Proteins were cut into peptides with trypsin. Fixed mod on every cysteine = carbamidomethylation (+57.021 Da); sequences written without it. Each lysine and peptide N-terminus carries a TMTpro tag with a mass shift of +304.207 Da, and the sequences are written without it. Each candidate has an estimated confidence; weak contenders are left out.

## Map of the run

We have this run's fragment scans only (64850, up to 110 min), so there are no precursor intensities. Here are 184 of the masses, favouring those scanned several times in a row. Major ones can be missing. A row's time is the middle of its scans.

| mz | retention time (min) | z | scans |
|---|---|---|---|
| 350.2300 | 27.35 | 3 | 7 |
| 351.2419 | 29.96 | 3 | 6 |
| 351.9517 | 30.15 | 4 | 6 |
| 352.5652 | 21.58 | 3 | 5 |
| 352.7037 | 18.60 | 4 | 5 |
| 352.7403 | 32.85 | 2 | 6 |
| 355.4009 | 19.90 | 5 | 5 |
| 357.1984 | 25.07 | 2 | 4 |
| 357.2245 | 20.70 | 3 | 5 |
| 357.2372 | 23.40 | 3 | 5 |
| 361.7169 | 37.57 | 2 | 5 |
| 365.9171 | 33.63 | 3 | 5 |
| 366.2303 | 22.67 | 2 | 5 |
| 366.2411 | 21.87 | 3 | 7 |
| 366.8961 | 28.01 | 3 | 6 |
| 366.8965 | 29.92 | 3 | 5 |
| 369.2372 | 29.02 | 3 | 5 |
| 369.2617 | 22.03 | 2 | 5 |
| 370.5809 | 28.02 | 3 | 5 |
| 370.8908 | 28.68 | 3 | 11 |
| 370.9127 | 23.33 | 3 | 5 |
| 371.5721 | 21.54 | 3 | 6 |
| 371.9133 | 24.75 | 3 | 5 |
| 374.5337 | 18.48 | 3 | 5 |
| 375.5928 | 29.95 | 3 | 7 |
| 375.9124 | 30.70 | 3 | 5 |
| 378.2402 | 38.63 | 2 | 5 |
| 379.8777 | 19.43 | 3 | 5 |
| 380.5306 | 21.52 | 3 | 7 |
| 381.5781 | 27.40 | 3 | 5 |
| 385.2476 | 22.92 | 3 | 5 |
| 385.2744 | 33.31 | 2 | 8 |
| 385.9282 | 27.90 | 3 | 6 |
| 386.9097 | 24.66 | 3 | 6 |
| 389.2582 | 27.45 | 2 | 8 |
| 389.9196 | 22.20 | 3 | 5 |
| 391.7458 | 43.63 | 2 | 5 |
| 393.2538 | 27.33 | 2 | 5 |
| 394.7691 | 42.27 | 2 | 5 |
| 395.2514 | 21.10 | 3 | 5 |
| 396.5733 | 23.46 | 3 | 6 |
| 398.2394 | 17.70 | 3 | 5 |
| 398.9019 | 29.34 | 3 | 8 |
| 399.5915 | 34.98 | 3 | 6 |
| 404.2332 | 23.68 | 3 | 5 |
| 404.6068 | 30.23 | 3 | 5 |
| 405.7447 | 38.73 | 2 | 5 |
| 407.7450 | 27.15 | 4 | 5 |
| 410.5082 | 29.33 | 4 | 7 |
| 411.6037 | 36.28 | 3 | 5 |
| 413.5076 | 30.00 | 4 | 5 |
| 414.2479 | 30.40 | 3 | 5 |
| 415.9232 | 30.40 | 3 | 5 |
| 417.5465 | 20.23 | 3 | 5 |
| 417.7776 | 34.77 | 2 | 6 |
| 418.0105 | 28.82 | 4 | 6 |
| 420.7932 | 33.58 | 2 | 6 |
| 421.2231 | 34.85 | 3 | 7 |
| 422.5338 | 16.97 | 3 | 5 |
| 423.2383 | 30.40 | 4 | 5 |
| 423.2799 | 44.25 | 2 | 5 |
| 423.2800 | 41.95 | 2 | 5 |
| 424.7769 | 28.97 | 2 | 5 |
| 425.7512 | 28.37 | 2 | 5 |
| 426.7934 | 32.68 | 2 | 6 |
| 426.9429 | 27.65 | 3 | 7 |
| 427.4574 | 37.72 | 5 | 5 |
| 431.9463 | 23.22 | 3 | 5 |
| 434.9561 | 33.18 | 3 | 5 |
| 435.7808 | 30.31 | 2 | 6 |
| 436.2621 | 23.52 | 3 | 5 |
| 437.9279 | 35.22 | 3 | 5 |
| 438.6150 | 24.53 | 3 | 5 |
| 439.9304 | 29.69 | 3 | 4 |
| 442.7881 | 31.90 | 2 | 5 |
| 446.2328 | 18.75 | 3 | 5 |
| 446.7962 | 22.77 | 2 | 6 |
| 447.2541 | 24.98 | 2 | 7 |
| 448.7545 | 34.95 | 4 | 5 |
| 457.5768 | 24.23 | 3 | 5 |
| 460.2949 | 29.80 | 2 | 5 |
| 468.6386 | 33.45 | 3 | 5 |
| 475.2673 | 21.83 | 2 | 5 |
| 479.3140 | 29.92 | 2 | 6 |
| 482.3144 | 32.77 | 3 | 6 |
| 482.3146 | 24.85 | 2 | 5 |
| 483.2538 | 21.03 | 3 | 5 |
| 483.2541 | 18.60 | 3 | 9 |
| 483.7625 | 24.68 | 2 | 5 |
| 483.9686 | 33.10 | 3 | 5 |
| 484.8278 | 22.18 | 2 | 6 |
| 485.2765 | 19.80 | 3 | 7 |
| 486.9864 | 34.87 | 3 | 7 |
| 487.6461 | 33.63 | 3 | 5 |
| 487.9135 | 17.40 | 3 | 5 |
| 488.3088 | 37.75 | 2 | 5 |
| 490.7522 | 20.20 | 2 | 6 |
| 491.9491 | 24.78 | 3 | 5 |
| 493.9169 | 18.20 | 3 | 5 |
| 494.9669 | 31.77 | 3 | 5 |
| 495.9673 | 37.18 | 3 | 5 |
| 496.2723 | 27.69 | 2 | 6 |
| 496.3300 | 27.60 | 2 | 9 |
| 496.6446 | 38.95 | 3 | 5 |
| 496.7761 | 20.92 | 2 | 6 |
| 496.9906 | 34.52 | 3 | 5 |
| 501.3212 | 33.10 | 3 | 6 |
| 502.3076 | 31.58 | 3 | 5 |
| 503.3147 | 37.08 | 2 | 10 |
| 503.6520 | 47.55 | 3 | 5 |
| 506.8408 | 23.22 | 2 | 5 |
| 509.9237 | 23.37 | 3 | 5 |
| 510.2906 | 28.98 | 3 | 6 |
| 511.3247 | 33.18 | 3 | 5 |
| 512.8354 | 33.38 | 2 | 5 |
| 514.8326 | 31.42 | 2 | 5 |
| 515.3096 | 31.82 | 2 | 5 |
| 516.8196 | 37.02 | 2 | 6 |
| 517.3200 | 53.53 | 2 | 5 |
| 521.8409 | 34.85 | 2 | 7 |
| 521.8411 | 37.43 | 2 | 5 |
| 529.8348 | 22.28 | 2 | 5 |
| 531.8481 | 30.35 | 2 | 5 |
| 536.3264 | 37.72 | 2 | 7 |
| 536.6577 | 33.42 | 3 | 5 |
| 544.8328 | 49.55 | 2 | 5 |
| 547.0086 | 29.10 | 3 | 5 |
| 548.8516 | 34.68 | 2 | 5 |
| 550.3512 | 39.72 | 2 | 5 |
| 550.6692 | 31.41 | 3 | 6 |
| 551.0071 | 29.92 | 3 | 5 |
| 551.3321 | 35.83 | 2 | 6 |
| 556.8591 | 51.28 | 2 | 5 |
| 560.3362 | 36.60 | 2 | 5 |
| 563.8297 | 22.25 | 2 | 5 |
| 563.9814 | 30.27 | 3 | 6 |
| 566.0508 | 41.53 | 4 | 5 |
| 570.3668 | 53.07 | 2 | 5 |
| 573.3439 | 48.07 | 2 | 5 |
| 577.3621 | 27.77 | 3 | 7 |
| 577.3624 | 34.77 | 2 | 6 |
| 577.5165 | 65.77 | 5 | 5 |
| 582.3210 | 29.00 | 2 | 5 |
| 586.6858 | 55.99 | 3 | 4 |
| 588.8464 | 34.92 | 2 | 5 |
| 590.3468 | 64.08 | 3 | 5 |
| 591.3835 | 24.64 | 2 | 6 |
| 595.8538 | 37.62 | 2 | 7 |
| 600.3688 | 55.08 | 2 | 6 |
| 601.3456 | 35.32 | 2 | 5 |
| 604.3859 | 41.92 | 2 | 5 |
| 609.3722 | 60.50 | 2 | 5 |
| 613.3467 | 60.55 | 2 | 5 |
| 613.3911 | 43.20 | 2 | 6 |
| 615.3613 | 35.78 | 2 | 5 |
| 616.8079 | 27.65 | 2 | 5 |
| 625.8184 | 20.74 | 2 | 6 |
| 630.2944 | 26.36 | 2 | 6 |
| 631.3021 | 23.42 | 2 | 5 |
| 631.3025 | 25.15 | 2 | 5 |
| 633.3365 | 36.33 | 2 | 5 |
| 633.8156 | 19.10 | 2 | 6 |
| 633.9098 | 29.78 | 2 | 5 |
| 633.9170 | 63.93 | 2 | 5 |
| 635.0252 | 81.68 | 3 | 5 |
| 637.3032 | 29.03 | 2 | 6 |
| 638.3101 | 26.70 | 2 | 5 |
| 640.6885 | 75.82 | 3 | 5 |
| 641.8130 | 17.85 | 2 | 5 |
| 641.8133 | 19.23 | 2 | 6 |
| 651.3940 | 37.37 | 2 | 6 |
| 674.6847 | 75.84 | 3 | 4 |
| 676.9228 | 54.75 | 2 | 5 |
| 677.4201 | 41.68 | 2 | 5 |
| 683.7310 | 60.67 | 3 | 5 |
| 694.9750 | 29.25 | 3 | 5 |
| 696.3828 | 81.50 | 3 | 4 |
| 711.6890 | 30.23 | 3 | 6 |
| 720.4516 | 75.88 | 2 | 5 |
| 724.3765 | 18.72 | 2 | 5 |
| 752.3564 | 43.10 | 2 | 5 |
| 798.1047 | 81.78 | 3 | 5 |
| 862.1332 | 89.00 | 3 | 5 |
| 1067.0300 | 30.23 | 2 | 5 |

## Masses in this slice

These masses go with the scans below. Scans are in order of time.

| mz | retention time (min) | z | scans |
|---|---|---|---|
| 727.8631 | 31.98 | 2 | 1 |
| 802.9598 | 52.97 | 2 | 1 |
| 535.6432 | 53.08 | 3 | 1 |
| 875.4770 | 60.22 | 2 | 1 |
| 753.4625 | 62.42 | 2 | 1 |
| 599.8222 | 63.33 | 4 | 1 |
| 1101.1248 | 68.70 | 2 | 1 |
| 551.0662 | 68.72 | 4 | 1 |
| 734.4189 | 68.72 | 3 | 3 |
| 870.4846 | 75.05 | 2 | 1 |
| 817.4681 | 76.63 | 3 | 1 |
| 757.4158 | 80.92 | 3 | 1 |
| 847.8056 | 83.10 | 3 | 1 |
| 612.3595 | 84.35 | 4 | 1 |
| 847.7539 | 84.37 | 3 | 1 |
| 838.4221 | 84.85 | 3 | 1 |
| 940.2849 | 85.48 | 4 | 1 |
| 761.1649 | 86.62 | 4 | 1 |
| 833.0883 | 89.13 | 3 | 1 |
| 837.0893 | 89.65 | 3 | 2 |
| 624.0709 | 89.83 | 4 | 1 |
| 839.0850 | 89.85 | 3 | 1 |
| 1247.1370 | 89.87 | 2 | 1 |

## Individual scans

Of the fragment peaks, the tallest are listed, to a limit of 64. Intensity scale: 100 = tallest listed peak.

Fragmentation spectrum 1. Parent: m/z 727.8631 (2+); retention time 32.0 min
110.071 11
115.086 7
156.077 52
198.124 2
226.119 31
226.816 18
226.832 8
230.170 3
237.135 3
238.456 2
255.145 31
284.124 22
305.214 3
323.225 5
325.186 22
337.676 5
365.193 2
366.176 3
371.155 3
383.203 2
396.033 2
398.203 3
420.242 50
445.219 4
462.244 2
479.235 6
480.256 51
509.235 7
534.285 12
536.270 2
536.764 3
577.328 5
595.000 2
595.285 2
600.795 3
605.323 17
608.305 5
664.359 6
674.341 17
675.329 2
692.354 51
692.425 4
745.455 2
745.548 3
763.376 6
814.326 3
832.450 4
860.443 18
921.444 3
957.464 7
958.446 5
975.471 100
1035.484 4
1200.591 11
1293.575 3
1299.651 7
Best candidate: N[Deamidated]NASPADPQVH
Confidence in the match: high, 99%
Labelled peaks: immonium H (110.071), y1 (156.077), internal PQ-CO (198.124), internal PQ (226.119), y2-H2O (237.135), y2 (255.145), internal PAD (284.124), intact tag (305.214), internal PQV (325.186), y3-H2O (365.193), y3-NH3 (366.176), internal SPAD (371.155), y3 (383.203), b1 (420.242), y4-H2O (462.244), y4 (480.256), internal PADPQ (509.235), b2 (534.285), a3 (577.328), y5 (595.285), b3 (605.323), internal PADPQV (608.305), a4 (664.359), b4-H2O (674.341), b4-NH3 (675.329), b4 (692.354), y7 (763.376), a6 (832.450), b6 (860.443), y9 (921.444), b7-H2O (957.464), b7-NH3 (958.446), b7 (975.471), y10 (1035.484), b9 (1200.591), b10 (1299.651)

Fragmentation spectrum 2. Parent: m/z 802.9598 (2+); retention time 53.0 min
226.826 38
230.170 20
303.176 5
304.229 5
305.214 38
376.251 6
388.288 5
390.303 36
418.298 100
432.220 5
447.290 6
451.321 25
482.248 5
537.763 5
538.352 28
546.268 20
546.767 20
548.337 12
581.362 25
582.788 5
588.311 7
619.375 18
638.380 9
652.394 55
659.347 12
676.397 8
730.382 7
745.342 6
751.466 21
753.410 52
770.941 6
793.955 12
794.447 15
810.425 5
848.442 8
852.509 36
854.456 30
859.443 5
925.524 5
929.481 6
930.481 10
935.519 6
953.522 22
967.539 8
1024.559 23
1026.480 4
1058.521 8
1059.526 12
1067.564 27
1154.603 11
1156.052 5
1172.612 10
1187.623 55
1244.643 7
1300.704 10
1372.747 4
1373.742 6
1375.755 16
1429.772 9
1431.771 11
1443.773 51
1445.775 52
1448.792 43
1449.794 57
Best candidate: IYGDTVNSK
Confidence in the match: high, 99%
Labelled peaks: intact tag (305.214), a1 (390.303), b1 (418.298), y1 (451.321), y2 (538.352), b2 (581.362), b3 (638.380), y3 (652.394), y4 (751.466), b4 (753.410), prec-H2O++ (793.955), prec-NH3++ (794.447), y5 (852.509), b5 (854.456), b6-H2O (935.519), b6 (953.522), y6 (967.539), y7 (1024.559), b7 (1067.564), b8 (1154.603), y8 (1187.623)

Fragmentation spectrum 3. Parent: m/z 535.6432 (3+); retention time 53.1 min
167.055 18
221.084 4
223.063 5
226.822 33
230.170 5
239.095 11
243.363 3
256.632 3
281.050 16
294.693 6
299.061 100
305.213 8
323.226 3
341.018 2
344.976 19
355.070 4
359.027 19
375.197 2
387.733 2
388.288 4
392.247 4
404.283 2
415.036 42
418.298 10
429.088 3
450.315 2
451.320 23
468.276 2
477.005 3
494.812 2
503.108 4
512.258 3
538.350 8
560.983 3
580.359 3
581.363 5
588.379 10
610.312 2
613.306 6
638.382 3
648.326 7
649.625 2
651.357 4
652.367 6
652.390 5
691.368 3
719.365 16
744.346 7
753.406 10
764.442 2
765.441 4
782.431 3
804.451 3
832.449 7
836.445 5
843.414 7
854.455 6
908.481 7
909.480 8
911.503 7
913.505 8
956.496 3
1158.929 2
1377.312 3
Same neutral mass as scan 2, in a different charge state and at about the same time. Shared peaks include that scan's b1, b2, b3, b4, b5, y1, y2 and y3.
Best candidate: IYGDTVNSK
Confidence in the match: fairly high, 90%
Labelled peaks: intact tag (305.213), b1 (418.298), y1 (451.320), y2 (538.350), b2 (581.363), b3 (638.382), y3 (652.390), b4 (753.406), b5-H2O (836.445), b5 (854.455)
Probable co-eluting peptide: SPYIVMTHAER (3+), giving y3 (375.197), y4 (512.258), y5 (613.306), y6 (744.346), b4 (765.441), y7 (843.414), y8 (956.496)

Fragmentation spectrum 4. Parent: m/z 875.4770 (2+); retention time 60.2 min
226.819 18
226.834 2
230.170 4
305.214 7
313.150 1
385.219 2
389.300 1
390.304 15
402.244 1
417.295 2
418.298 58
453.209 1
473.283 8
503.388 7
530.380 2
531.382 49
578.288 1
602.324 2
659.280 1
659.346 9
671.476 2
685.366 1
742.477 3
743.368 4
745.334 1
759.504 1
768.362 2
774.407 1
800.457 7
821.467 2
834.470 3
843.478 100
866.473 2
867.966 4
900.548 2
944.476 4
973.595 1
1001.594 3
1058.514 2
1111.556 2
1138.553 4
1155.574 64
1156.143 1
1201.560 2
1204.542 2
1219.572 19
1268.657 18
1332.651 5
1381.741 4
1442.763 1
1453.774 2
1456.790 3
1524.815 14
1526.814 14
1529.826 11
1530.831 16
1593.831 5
Best candidate: LIPNTGTM[Oxidation]EANLR
Confidence in the match: high, 99%
Labelled peaks: intact tag (305.214), internal PNT (313.150), y3-NH3 (385.219), a1 (390.304), y3 (402.244), b1 (418.298), y4 (473.283), a2 (503.388), b2 (531.382), y5 (602.324), y6-CH4SO (685.366), b4 (742.477), prec-CH4SO++ (843.478), prec-H2O++ (866.473), b6 (900.548), y9-CH4SO (944.476), a7 (973.595), b7 (1001.594), y11-CH4SO (1155.574), y11-H2O (1201.560), y11 (1219.572), y12-CH4SO (1268.657), y12 (1332.651)

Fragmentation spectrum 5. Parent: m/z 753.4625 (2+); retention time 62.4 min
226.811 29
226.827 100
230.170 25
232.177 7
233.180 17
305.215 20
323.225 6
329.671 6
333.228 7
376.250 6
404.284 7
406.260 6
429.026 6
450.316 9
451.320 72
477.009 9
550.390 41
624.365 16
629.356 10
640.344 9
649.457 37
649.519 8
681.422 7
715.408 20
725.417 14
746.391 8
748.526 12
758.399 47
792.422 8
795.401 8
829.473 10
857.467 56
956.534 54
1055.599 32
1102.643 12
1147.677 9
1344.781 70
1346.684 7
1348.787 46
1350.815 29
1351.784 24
Best candidate: VD[Dehydrated]GAEVVVK
Confidence in the match: fairly high, 85%
Could also be: another sequence or form (very low, 15%)
Labelled peaks: intact tag (305.215), b1 (404.284), y1 (451.320), y2 (550.390), b4 (629.356), y3 (649.457), y4 (748.526), b5 (758.399), a6 (829.473), b6 (857.467), b7 (956.534), b8 (1055.599), y8 (1102.643)

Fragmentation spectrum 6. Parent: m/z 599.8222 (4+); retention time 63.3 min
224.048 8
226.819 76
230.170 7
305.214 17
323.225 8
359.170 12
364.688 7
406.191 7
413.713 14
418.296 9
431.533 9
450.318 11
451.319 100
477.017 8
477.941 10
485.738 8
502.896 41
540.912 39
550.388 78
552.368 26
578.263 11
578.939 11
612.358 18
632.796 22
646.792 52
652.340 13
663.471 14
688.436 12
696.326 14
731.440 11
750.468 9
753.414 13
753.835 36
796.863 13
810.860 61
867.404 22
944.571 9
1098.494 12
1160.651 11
Best candidate: FEGCYHGHVDNLLVK
Confidence in the match: high, 99%
Labelled peaks: intact tag (305.214), b8+++ (431.533), y1 (451.319), b10+++ (502.896), b11+++ (540.912), y2 (550.388), b7++ (578.263), b8++ (646.792), y3 (663.471), b9++ (696.326), b10++ (753.835), b11++ (810.860), b12++ (867.404), b6 (1098.494)

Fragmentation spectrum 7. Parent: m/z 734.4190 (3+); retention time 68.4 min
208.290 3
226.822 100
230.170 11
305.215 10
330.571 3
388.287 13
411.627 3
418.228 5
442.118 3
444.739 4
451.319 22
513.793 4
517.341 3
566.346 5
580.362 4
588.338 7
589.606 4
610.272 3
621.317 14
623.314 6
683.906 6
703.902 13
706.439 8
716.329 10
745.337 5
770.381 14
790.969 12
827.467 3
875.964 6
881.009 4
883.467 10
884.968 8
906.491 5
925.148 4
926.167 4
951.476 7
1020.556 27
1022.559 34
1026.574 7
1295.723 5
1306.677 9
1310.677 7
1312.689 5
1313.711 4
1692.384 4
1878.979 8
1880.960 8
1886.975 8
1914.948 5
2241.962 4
Best candidate: SNDITALRPYLSDK
Confidence in the match: fairly high, 90%
Labelled peaks: intact tag (305.215), y1 (451.319), y6++ (513.793), y2 (566.346), b8++ (588.338), b3 (621.317), y9++ (683.906), y11++ (790.969), b13++ (875.964), b6 (906.491), y6 (1026.574)

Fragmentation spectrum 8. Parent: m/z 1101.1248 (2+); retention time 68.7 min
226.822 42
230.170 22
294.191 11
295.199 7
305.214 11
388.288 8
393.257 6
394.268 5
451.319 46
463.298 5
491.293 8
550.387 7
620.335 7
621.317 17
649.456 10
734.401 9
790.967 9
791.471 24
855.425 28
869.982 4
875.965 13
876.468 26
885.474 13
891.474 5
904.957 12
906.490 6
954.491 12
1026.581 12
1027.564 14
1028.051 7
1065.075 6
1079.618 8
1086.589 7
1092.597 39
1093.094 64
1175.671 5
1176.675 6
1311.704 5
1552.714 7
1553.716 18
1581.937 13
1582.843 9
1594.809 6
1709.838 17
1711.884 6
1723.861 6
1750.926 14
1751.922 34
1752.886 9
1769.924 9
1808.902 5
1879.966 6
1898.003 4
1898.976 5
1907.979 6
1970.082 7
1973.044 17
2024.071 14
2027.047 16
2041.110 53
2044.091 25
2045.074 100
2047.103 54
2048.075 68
Same neutral mass as scan 7, at another charge and at about the same time. Recurring here: scan 7's b3, b6, b13++, y1, y6 and y11++.
Best candidate: SNDITALRPYLSDK
Confidence in the match: fairly high, 90%
Labelled peaks: intact tag (305.214), y1 (451.319), b3 (621.317), b4 (734.401), y11++ (790.967), b13++ (875.965), b13++ isotope (876.468), b6 (906.490), y6 (1026.581), b8 (1175.671), b8 isotope (1176.675), b13 (1750.926)

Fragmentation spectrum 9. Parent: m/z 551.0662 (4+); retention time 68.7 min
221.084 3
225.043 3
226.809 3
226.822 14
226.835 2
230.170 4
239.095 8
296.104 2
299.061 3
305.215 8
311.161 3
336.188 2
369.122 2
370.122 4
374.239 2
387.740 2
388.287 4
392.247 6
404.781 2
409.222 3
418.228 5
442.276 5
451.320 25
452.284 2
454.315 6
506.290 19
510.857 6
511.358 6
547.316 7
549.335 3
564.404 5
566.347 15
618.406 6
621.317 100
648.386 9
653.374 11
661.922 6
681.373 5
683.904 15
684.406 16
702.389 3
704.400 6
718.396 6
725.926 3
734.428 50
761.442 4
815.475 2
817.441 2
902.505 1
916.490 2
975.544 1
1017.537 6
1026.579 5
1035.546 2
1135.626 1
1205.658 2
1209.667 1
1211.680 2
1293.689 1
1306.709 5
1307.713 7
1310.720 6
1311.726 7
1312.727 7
Same neutral mass as scan 7, at another charge and at about the same time. The peaks in common include scan 7's b3, y1, y2, y6 and y9++.
Best candidate: SNDITALRPYLSDK
Confidence in the match: high, 99%
Labelled peaks: intact tag (305.215), b1 (392.247), internal TALR (442.276), y1 (451.320), b2 (506.290), y2 (566.347), b3 (621.317), y8++ (648.386), y3 (653.374), y9++ (683.904), y9++ isotope (684.406), b10++ (718.396), y10++ (734.428), b5-H2O (817.441), y6 (1026.579)

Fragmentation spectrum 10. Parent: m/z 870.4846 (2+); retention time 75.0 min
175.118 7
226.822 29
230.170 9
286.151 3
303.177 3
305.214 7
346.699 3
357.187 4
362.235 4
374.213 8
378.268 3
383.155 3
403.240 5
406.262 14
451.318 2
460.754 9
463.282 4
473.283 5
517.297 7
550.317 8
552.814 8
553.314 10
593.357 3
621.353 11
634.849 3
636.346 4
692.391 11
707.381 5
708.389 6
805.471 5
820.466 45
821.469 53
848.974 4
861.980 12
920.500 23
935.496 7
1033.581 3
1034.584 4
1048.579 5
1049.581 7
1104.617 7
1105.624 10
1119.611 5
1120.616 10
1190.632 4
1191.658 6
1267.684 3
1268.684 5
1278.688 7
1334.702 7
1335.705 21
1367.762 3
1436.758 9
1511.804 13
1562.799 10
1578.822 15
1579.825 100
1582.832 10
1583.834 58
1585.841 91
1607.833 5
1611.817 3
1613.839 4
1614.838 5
Best candidate: TGSAALDLAYVAAGR
Confidence in the match: high, 99%
Labelled peaks: y1 (175.118), y3-NH3 (286.151), y3 (303.177), intact tag (305.214), y4-NH3 (357.187), y4 (374.213), a1 (378.268), b1 (406.262), b2 (463.282), y5 (473.283), b3 (550.317), a4 (593.357), b4 (621.353), y6 (636.346), b5 (692.391), y7 (707.381), b6 (805.471), y8 (820.466), prec-NH3++ (861.980), b7 (920.500), y9 (935.496), b8 (1033.581), b8 isotope (1034.584), y10 (1048.579), b9 (1104.617), b9 isotope (1105.624), y11 (1119.611), b10 (1267.684), y14 (1334.702)

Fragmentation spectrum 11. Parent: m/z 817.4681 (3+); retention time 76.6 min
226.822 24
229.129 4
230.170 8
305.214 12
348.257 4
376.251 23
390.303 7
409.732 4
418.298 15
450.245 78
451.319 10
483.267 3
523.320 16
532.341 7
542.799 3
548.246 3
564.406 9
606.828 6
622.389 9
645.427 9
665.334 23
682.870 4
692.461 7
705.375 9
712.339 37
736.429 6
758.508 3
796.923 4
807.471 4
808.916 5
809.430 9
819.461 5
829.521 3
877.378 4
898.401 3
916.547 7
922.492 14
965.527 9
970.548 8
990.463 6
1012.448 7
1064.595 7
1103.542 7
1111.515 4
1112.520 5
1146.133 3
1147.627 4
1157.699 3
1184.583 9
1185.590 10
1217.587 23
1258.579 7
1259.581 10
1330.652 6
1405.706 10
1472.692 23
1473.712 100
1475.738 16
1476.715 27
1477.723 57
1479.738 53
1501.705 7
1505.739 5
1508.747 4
Best candidate: AAEELFVTQAAVSHQIK
Confidence in the match: fairly high, 90%
Labelled peaks: intact tag (305.214), a1 (348.257), b1 (376.251), y1 (451.319), y2 (564.406), y3 (692.461), b4 (705.375), y4 (829.521), y5 (916.547), b6 (965.527), b7 (1064.595), b8-H2O (1147.627), y8 (1157.699)
Probable co-eluting peptide: AFVNADFDGFAR (2+), giving y4 (450.245), b2 (523.320), b3 (622.389), y6 (712.339), b4 (736.429), b5 (807.471), y8 (898.401), b6 (922.492), y9 (1012.448), y10 (1111.515), b8 (1184.583), y11 (1258.579)

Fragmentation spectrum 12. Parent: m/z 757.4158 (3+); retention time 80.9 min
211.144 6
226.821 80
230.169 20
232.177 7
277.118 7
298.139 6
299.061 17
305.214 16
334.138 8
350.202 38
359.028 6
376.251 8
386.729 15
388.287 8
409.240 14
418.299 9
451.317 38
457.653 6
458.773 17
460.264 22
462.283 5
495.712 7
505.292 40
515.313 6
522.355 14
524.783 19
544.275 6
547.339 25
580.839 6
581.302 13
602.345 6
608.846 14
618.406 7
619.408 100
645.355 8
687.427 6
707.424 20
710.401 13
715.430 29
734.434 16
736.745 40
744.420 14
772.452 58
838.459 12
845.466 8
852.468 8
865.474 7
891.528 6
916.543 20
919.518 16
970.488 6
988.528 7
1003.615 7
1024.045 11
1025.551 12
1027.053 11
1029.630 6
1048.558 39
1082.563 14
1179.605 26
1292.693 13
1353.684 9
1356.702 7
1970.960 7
Best candidate: AEPLGFEMIIMDPAK
Confidence in the match: high, 99%
Labelled peaks: intact tag (305.214), internal GFE (334.138), b1 (376.251), y1 (451.317), b2 (505.292), y2 (522.355), internal PLGFE (544.275), b3 (602.345), y3 (619.408), b4 (715.430), y4 (734.434), b5 (772.452), y5 (865.474), a6 (891.528), b6 (919.518), b7 (1048.558), b8 (1179.605), b9 (1292.693)

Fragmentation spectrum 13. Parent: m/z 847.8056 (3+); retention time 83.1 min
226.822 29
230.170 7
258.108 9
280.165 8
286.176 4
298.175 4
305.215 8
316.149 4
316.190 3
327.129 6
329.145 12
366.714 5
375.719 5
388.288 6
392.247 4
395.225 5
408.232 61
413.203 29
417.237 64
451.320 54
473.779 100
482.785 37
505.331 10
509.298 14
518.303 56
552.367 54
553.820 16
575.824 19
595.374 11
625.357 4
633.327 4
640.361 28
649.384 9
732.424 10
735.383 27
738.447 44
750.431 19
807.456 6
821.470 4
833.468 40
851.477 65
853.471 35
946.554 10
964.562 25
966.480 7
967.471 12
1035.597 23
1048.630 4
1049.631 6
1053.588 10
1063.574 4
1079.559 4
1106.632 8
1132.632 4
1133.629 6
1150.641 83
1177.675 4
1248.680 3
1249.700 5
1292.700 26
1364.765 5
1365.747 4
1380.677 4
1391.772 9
Best candidate: VTSGTTLAAADVPSLDWTK
Confidence in the match: high, 99%
Labelled peaks: internal AAD (258.108), internal PSL-H2O (280.165), internal TLA (286.176), internal PSL (298.175), intact tag (305.215), internal SLD (316.149), internal AAAD (329.145), internal PSLD (413.203), y1 (451.320), b2 (505.331), y2 (552.367), y7++ (575.824), y8++ (625.357), b4 (649.384), b5-H2O (732.424), y3 (738.447), b5 (750.431), b6-H2O (833.468), b6 (851.477), y4 (853.471), b7-H2O (946.554), b7 (964.562), b8 (1035.597), y6 (1053.588), b9 (1106.632), y7-H2O (1132.632), y7 (1150.641), b10 (1177.675), y8 (1249.700), b11 (1292.700), b12 (1391.772)

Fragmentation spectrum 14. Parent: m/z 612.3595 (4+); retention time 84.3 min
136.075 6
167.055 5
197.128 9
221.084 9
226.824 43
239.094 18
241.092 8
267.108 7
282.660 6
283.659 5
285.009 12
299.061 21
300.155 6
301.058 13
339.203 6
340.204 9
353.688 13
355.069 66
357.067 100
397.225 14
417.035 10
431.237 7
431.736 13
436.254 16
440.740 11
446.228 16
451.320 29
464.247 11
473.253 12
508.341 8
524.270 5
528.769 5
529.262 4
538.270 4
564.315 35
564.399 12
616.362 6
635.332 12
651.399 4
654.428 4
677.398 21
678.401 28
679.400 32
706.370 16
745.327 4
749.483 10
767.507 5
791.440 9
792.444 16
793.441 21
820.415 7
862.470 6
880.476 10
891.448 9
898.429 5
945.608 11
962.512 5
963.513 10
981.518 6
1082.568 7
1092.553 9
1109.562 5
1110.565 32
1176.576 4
Best candidate: DASGANAVGEILVPVGQLK
Confidence in the match: fairly high, 90%
Labelled peaks: y1 (451.320), y2 (564.399), b4 (635.332), b5 (706.370), y4 (749.483), b6 (820.415), b7 (891.448), y6 (945.608), b10 (1176.576)

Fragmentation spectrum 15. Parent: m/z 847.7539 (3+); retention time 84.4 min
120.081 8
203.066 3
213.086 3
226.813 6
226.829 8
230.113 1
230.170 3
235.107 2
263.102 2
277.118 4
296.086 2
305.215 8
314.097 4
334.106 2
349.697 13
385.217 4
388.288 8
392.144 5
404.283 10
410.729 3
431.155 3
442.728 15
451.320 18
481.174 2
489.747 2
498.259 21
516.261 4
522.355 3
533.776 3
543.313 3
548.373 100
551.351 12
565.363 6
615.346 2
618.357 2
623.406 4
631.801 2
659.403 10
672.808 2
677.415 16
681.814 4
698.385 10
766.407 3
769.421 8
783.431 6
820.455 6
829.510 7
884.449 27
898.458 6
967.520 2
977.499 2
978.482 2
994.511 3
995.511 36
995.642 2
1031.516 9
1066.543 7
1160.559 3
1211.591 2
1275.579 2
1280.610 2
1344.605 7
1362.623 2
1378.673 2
Best candidate: VFM[Oxidation]ADFEDSLAPDW[Dioxidation]NK
Confidence in the match: fairly high, 90%
Labelled peaks: immonium F (120.081), internal DS (203.066), internal PD (213.086), internal DF-CO (235.107), internal DF (263.102), internal FE (277.118), intact tag (305.215), internal DW[Dioxidation] (334.106), internal DFE (392.144), b1 (404.283), internal PDW[Dioxidation] (431.155), y1 (451.320), internal FM[Oxidation]AD (481.174), y5-NH3++ (489.747), y5++ (498.259), y6++ (533.776), b2 (551.351), y2 (565.363), b3 (698.385), y3-NH3 (766.407), b4 (769.421), y3 (783.431), b5-CH4SO (820.455), b5 (884.449), y4 (898.458), b6-CH4SO (967.520), y5-H2O (977.499), y5-NH3 (978.482), y5 (995.511), b6 (1031.516), y6 (1066.543), b7 (1160.559), b8-CH4SO (1211.591), b8 (1275.579), b9-H2O (1344.605), b9 (1362.623)

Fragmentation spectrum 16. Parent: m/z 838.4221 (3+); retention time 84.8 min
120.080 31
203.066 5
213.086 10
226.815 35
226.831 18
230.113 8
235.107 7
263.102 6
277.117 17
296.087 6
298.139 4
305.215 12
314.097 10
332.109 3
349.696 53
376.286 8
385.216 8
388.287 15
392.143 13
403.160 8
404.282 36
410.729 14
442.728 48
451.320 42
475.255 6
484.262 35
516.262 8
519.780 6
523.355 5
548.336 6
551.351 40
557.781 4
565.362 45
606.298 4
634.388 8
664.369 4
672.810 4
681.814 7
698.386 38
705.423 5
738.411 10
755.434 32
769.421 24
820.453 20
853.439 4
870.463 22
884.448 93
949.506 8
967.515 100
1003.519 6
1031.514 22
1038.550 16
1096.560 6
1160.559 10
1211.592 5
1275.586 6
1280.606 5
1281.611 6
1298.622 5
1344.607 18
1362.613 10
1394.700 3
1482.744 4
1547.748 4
Against scan 15, this peptide measures about 28.00 Da lighter. The peaks in common include scan 15's b4, b5, b6, b7, b8, b9, y1 and y2. Moved by the same mass, divided by the ion's charge: scan 15's y3 to 755.434, y4 to 870.463, y5 to 967.515, y5++ to 484.262, y6 to 1038.550.
Best candidate: VFM[Oxidation]ADFEDSLAPDW[Trp->Kynurenin]NK
Confidence in the match: fairly high, 90%
Labelled peaks: immonium F (120.080), internal DS (203.066), internal PD (213.086), internal DF-CO (235.107), internal DF (263.102), internal FE (277.117), intact tag (305.215), internal EDS-H2O (314.097), internal EDS (332.109), a1 (376.286), internal DFE (392.143), internal PDW[Trp->Kynurenin] (403.160), b1 (404.282), y1 (451.320), y5-H2O++ (475.255), y5++ (484.262), y6++ (519.780), a2 (523.355), y2-NH3 (548.336), b2 (551.351), y2 (565.362), b3-CH4SO (634.388), b3 (698.386), b4-CH4SO (705.423), y3-NH3 (738.411), y3 (755.434), b4 (769.421), b5-CH4SO (820.453), y4-NH3 (853.439), y4 (870.463), b5 (884.448), y5-H2O (949.506), y5 (967.515), a6 (1003.519), b6 (1031.514), y6 (1038.550), b7-CH4SO (1096.560), b7 (1160.559), b8-CH4SO (1211.592), b8 (1275.586), b9-CH4SO (1298.622), b9-H2O (1344.607), b9 (1362.613), y10 (1482.744)

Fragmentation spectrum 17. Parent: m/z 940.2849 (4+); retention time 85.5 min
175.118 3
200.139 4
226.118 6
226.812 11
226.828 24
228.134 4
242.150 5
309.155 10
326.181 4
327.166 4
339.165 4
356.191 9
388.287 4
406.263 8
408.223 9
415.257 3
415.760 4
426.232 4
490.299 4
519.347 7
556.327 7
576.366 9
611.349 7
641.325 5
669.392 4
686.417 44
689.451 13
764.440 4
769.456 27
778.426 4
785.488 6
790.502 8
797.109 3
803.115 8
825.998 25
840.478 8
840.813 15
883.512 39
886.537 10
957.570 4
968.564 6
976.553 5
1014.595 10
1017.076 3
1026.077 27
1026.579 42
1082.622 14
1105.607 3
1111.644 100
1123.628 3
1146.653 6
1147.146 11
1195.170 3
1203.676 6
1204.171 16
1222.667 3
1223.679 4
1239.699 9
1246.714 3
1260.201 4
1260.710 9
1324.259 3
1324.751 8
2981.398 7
Best candidate: TLGLTGEEKIDIGDLQNLQPGATVPVTLTR
Confidence in the match: high, 99%
Labelled peaks: y1 (175.118), internal NL-CO (200.139), internal QP (226.118), internal NL (228.134), internal LQ (242.150), internal PGAT (327.166), internal LQN (356.191), b1 (406.263), internal VTLT (415.257), internal PGATV (426.232), y4 (490.299), b2 (519.347), y11++ (556.327), b3 (576.366), y12-H2O++ (611.349), y6-NH3 (669.392), y6 (686.417), b4 (689.451), b9++ (769.456), y7 (785.488), b5 (790.502), b10++ (825.998), b11++ (883.512), y8 (886.537), y9 (957.570), b13++ (968.564), b7 (976.553), y10 (1014.595), b14-H2O++ (1017.076), b14++ (1026.077), b14++ isotope (1026.579), b15++ (1082.622), b8 (1105.607), y11 (1111.644), b16++ (1146.653), b16++ isotope (1147.146), b17-NH3++ (1195.170), b17++ (1203.676), b17++ isotope (1204.171), y12-NH3 (1222.667), y12-NH3 isotope (1223.679), y12 (1239.699), b18++ (1260.201), b18++ isotope (1260.710)

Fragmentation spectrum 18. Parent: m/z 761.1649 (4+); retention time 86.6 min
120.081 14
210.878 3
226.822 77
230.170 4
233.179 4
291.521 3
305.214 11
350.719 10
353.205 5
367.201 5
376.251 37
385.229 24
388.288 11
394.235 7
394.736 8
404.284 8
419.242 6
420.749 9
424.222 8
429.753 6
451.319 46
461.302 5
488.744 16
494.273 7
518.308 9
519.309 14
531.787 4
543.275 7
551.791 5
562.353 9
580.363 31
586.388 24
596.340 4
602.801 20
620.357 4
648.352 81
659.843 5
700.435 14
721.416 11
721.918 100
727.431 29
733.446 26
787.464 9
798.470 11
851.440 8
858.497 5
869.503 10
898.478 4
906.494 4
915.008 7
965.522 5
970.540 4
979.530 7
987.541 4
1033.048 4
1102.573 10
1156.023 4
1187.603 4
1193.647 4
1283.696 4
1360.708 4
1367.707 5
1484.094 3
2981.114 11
Best candidate: APLNSAEDFFKESQAAFEK
Confidence in the match: high, 99%
Labelled peaks: immonium F (120.081), intact tag (305.214), b1 (376.251), y1 (451.319), y2-H2O (562.353), y2 (580.363), b3 (586.388), b4 (700.435), y3 (727.431), b5 (787.464), y4 (798.470), b6 (858.497), y5 (869.503), b11-NH3++ (906.494), b11++ (915.008), y11++ (970.540), b12++ (979.530), b7 (987.541), b8 (1102.573)

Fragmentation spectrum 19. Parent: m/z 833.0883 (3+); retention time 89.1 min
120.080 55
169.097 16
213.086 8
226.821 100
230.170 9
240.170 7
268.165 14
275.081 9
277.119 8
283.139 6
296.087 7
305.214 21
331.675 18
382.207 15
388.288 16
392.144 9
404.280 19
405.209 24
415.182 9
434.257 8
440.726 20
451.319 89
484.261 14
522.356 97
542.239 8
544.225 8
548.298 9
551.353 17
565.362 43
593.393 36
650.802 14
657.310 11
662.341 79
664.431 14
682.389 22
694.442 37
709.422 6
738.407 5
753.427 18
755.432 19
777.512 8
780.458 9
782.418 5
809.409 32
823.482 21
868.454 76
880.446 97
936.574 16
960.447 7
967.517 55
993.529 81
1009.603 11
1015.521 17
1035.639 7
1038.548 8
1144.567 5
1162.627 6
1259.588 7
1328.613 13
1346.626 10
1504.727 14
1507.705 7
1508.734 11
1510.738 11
Compared with scan 16, the neutral mass is about 16.00 Da lighter. The peaks in common include scan 16's b1, b2, y1, y2, y3, y5, y5++ and y6. Moved by the same mass: scan 16's b3 to 682.389, b4 to 753.427, b5 to 868.454, b6 to 1015.521, b7 to 1144.567.
Best candidate: VFMADFEDSLAPDW[Trp->Kynurenin]NK
Confidence in the match: fairly high, 90%
Labelled peaks: immonium F (120.080), intact tag (305.214), internal DFE (392.144), b1 (404.280), y1 (451.319), y5++ (484.261), b2 (551.353), y2 (565.362), b3 (682.389), y3-NH3 (738.407), b4 (753.427), y3 (755.432), b5 (868.454), y5 (967.517), b6 (1015.521), y6 (1038.548), b7 (1144.567), b8 (1259.588), b9-H2O (1328.613), b9 (1346.626)

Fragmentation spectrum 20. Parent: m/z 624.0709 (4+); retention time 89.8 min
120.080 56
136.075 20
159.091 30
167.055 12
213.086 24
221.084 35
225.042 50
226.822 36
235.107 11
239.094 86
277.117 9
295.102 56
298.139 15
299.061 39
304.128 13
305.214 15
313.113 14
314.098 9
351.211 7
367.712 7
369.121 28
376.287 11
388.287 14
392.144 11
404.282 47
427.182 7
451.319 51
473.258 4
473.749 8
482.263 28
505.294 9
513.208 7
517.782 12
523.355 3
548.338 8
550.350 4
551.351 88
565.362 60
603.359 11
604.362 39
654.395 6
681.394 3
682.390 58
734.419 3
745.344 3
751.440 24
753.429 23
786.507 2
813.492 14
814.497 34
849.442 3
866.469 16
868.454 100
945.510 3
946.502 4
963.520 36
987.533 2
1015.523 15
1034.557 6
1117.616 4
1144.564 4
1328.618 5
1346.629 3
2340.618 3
Against scan 19, this peptide measures about 3.99 Da lighter. Shared peaks include scan 19's b3, b4, b5, b6, b7, b9, y1 and y2. Shifted by that mass, divided by the ion's charge: that scan's y3 to 751.440, y5 to 963.520, y5++ to 482.263, y6 to 1034.557.
Best candidate: VFMADFEDSLAPDWNK
Confidence in the match: high, 99%
Labelled peaks: immonium F (120.080), immonium W (159.091), internal PD (213.086), internal FE (277.117), intact tag (305.214), y3-NH3++ (367.712), a1 (376.287), internal DFE (392.144), b1 (404.282), y1 (451.319), y5-H2O++ (473.258), y5-NH3++ (473.749), y5++ (482.263), internal PDWN (513.208), y6++ (517.782), a2 (523.355), y2-NH3 (548.338), b2 (551.351), y2 (565.362), a3 (654.395), b3 (682.390), y3-NH3 (734.419), y3 (751.440), b4 (753.429), y4-NH3 (849.442), y4 (866.469), b5 (868.454), y5-H2O (945.510), y5-NH3 (946.502), y5 (963.520), a6 (987.533), b6 (1015.523), y6 (1034.557), b7 (1144.564), b9-H2O (1328.618), b9 (1346.629)

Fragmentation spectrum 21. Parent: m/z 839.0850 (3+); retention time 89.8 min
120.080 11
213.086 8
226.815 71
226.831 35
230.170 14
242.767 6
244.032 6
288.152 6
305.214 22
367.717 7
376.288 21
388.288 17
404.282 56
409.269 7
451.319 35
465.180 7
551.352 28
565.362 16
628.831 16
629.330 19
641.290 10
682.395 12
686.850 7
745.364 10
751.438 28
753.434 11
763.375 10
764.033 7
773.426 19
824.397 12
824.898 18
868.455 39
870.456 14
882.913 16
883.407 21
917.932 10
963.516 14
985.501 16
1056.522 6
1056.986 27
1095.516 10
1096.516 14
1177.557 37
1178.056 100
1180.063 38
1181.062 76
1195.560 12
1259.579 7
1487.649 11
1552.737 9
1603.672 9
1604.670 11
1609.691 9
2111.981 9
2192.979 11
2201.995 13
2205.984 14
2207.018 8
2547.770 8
Relative to scan 20, the neutral mass is about 21.98 Da heavier. Shared peaks include scan 20's b1, b2, b3, b4, b5, y1, y2 and y3. Moved by the same mass: scan 20's y5 to 985.501, y6 to 1056.522.
Best candidate: VFMADFEDSLAPDWNK, carrying a sodium ion in place of a proton (+21.982 Da) at an undetermined site
Confidence in the match: fairly high, 90%
Labelled peaks: immonium F (120.080), intact tag (305.214), y3-NH3++ (367.717), a1 (376.288), b1 (404.282), y1 (451.319), internal FMAD (465.180), b2 (551.352), y2 (565.362), y8++ (628.831), y8++ isotope (629.330), b3 (682.395), y3 (751.438), b4 (753.434), y11++ (824.397), y11++ isotope (824.898), b5 (868.455), y5 (985.501), y6 (1056.522), b8 (1259.579), y15 (2111.981)

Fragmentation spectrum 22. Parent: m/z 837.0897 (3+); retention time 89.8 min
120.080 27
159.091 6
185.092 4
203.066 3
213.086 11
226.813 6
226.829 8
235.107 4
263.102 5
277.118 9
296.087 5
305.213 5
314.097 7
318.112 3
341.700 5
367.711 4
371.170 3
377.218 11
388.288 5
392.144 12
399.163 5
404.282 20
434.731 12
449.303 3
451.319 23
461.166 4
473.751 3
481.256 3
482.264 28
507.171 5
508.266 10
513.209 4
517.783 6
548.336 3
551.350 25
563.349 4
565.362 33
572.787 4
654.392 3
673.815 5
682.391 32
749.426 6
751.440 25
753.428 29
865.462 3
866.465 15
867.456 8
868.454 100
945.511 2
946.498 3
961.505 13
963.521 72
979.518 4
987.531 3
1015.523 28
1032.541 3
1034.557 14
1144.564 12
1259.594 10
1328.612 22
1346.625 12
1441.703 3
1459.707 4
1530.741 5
Relative to scan 16, the neutral mass is about 4.00 Da lighter. The peaks in common include scan 16's b1, b2, y1 and y2. Moved by the same mass: that scan's y3 to 751.440, y4 to 866.465.
Best candidate: VFMADFEDSLAP[Oxidation]DWNK
Confidence in the match: fairly high, 95%
Labelled peaks: immonium F (120.080), immonium W (159.091), internal AP[Oxidation] (185.092), internal DS (203.066), internal DF-CO (235.107), internal DF (263.102), internal FE (277.118), intact tag (305.213), internal MAD (318.112), y3-NH3++ (367.711), internal DFE (392.144), b1 (404.282), y1 (451.319), y5-H2O++ (481.256), internal DFED (507.171), y2-NH3 (548.336), b2 (551.350), y2 (565.362), a3 (654.392), b3 (682.391), y3 (751.440), b4 (753.428), y4 (866.465), b5 (868.454), y5-H2O (961.505), y5 (979.518), a6 (987.531), b6 (1015.523), y6-H2O (1032.541), b7 (1144.564), b8 (1259.594), b9-H2O (1328.612), b9 (1346.625), b10-H2O (1441.703), b10 (1459.707), b11 (1530.741)

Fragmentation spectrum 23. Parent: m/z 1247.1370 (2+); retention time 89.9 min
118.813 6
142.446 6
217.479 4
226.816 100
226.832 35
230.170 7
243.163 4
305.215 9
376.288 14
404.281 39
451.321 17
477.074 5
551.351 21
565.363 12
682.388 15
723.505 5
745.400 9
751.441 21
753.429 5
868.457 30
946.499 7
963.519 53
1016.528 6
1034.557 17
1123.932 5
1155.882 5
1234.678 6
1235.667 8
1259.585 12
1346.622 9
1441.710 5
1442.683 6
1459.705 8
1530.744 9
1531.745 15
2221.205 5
The same neutral mass as scan 20, at another charge and at about the same time. The peaks in common include scan 20's b4, b5, b9, y1, y2, y3, y5 and y6.
Best candidate: VFMADFEDSLAPDWNK
Confidence in the match: high, 99%
Labelled peaks: intact tag (305.215), a1 (376.288), b1 (404.281), y1 (451.321), b2 (551.351), y2 (565.363), b3 (682.388), y3 (751.441), b4 (753.429), b5 (868.457), y5-NH3 (946.499), y5 (963.519), y6 (1034.557), y8 (1234.678), b8 (1259.585), b9 (1346.622), b10-H2O (1441.710), b10 (1459.705), b11 (1530.744), b11 isotope (1531.745)

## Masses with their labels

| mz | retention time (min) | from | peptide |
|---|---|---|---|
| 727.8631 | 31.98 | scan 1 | N[Deamidated]NASPADPQVH |
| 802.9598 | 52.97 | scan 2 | IYGDTVNSK |
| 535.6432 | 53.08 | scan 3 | IYGDTVNSK |
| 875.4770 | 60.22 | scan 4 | LIPNTGTM[Oxidation]EANLR |
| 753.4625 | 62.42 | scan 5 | VD[Dehydrated]GAEVVVK |
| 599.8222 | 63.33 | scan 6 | FEGCYHGHVDNLLVK |
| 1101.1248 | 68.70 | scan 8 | SNDITALRPYLSDK |
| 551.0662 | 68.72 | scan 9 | SNDITALRPYLSDK |
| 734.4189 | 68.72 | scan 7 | SNDITALRPYLSDK |
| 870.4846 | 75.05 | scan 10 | TGSAALDLAYVAAGR |
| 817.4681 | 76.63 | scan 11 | AAEELFVTQAAVSHQIK |
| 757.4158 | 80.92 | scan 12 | AEPLGFEMIIMDPAK |
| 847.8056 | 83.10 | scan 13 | VTSGTTLAAADVPSLDWTK |
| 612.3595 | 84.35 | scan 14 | DASGANAVGEILVPVGQLK |
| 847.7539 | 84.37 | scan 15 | VFM[Oxidation]ADFEDSLAPDW[Dioxidation]NK |
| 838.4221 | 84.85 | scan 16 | VFM[Oxidation]ADFEDSLAPDW[Trp->Kynurenin]NK |
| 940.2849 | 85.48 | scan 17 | TLGLTGEEKIDIGDLQNLQPGATVPVTLTR |
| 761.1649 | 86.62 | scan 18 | APLNSAEDFFKESQAAFEK |
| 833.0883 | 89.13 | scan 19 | VFMADFEDSLAPDW[Trp->Kynurenin]NK |
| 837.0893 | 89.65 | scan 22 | VFMADFEDSLAP[Oxidation]DWNK |
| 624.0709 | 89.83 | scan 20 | VFMADFEDSLAPDWNK |
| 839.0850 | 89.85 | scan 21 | VFMADFEDSLAPDWNK plus a sodium ion in place of a proton (+21.982 Da), site not determined |
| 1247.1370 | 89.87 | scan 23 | VFMADFEDSLAPDWNK |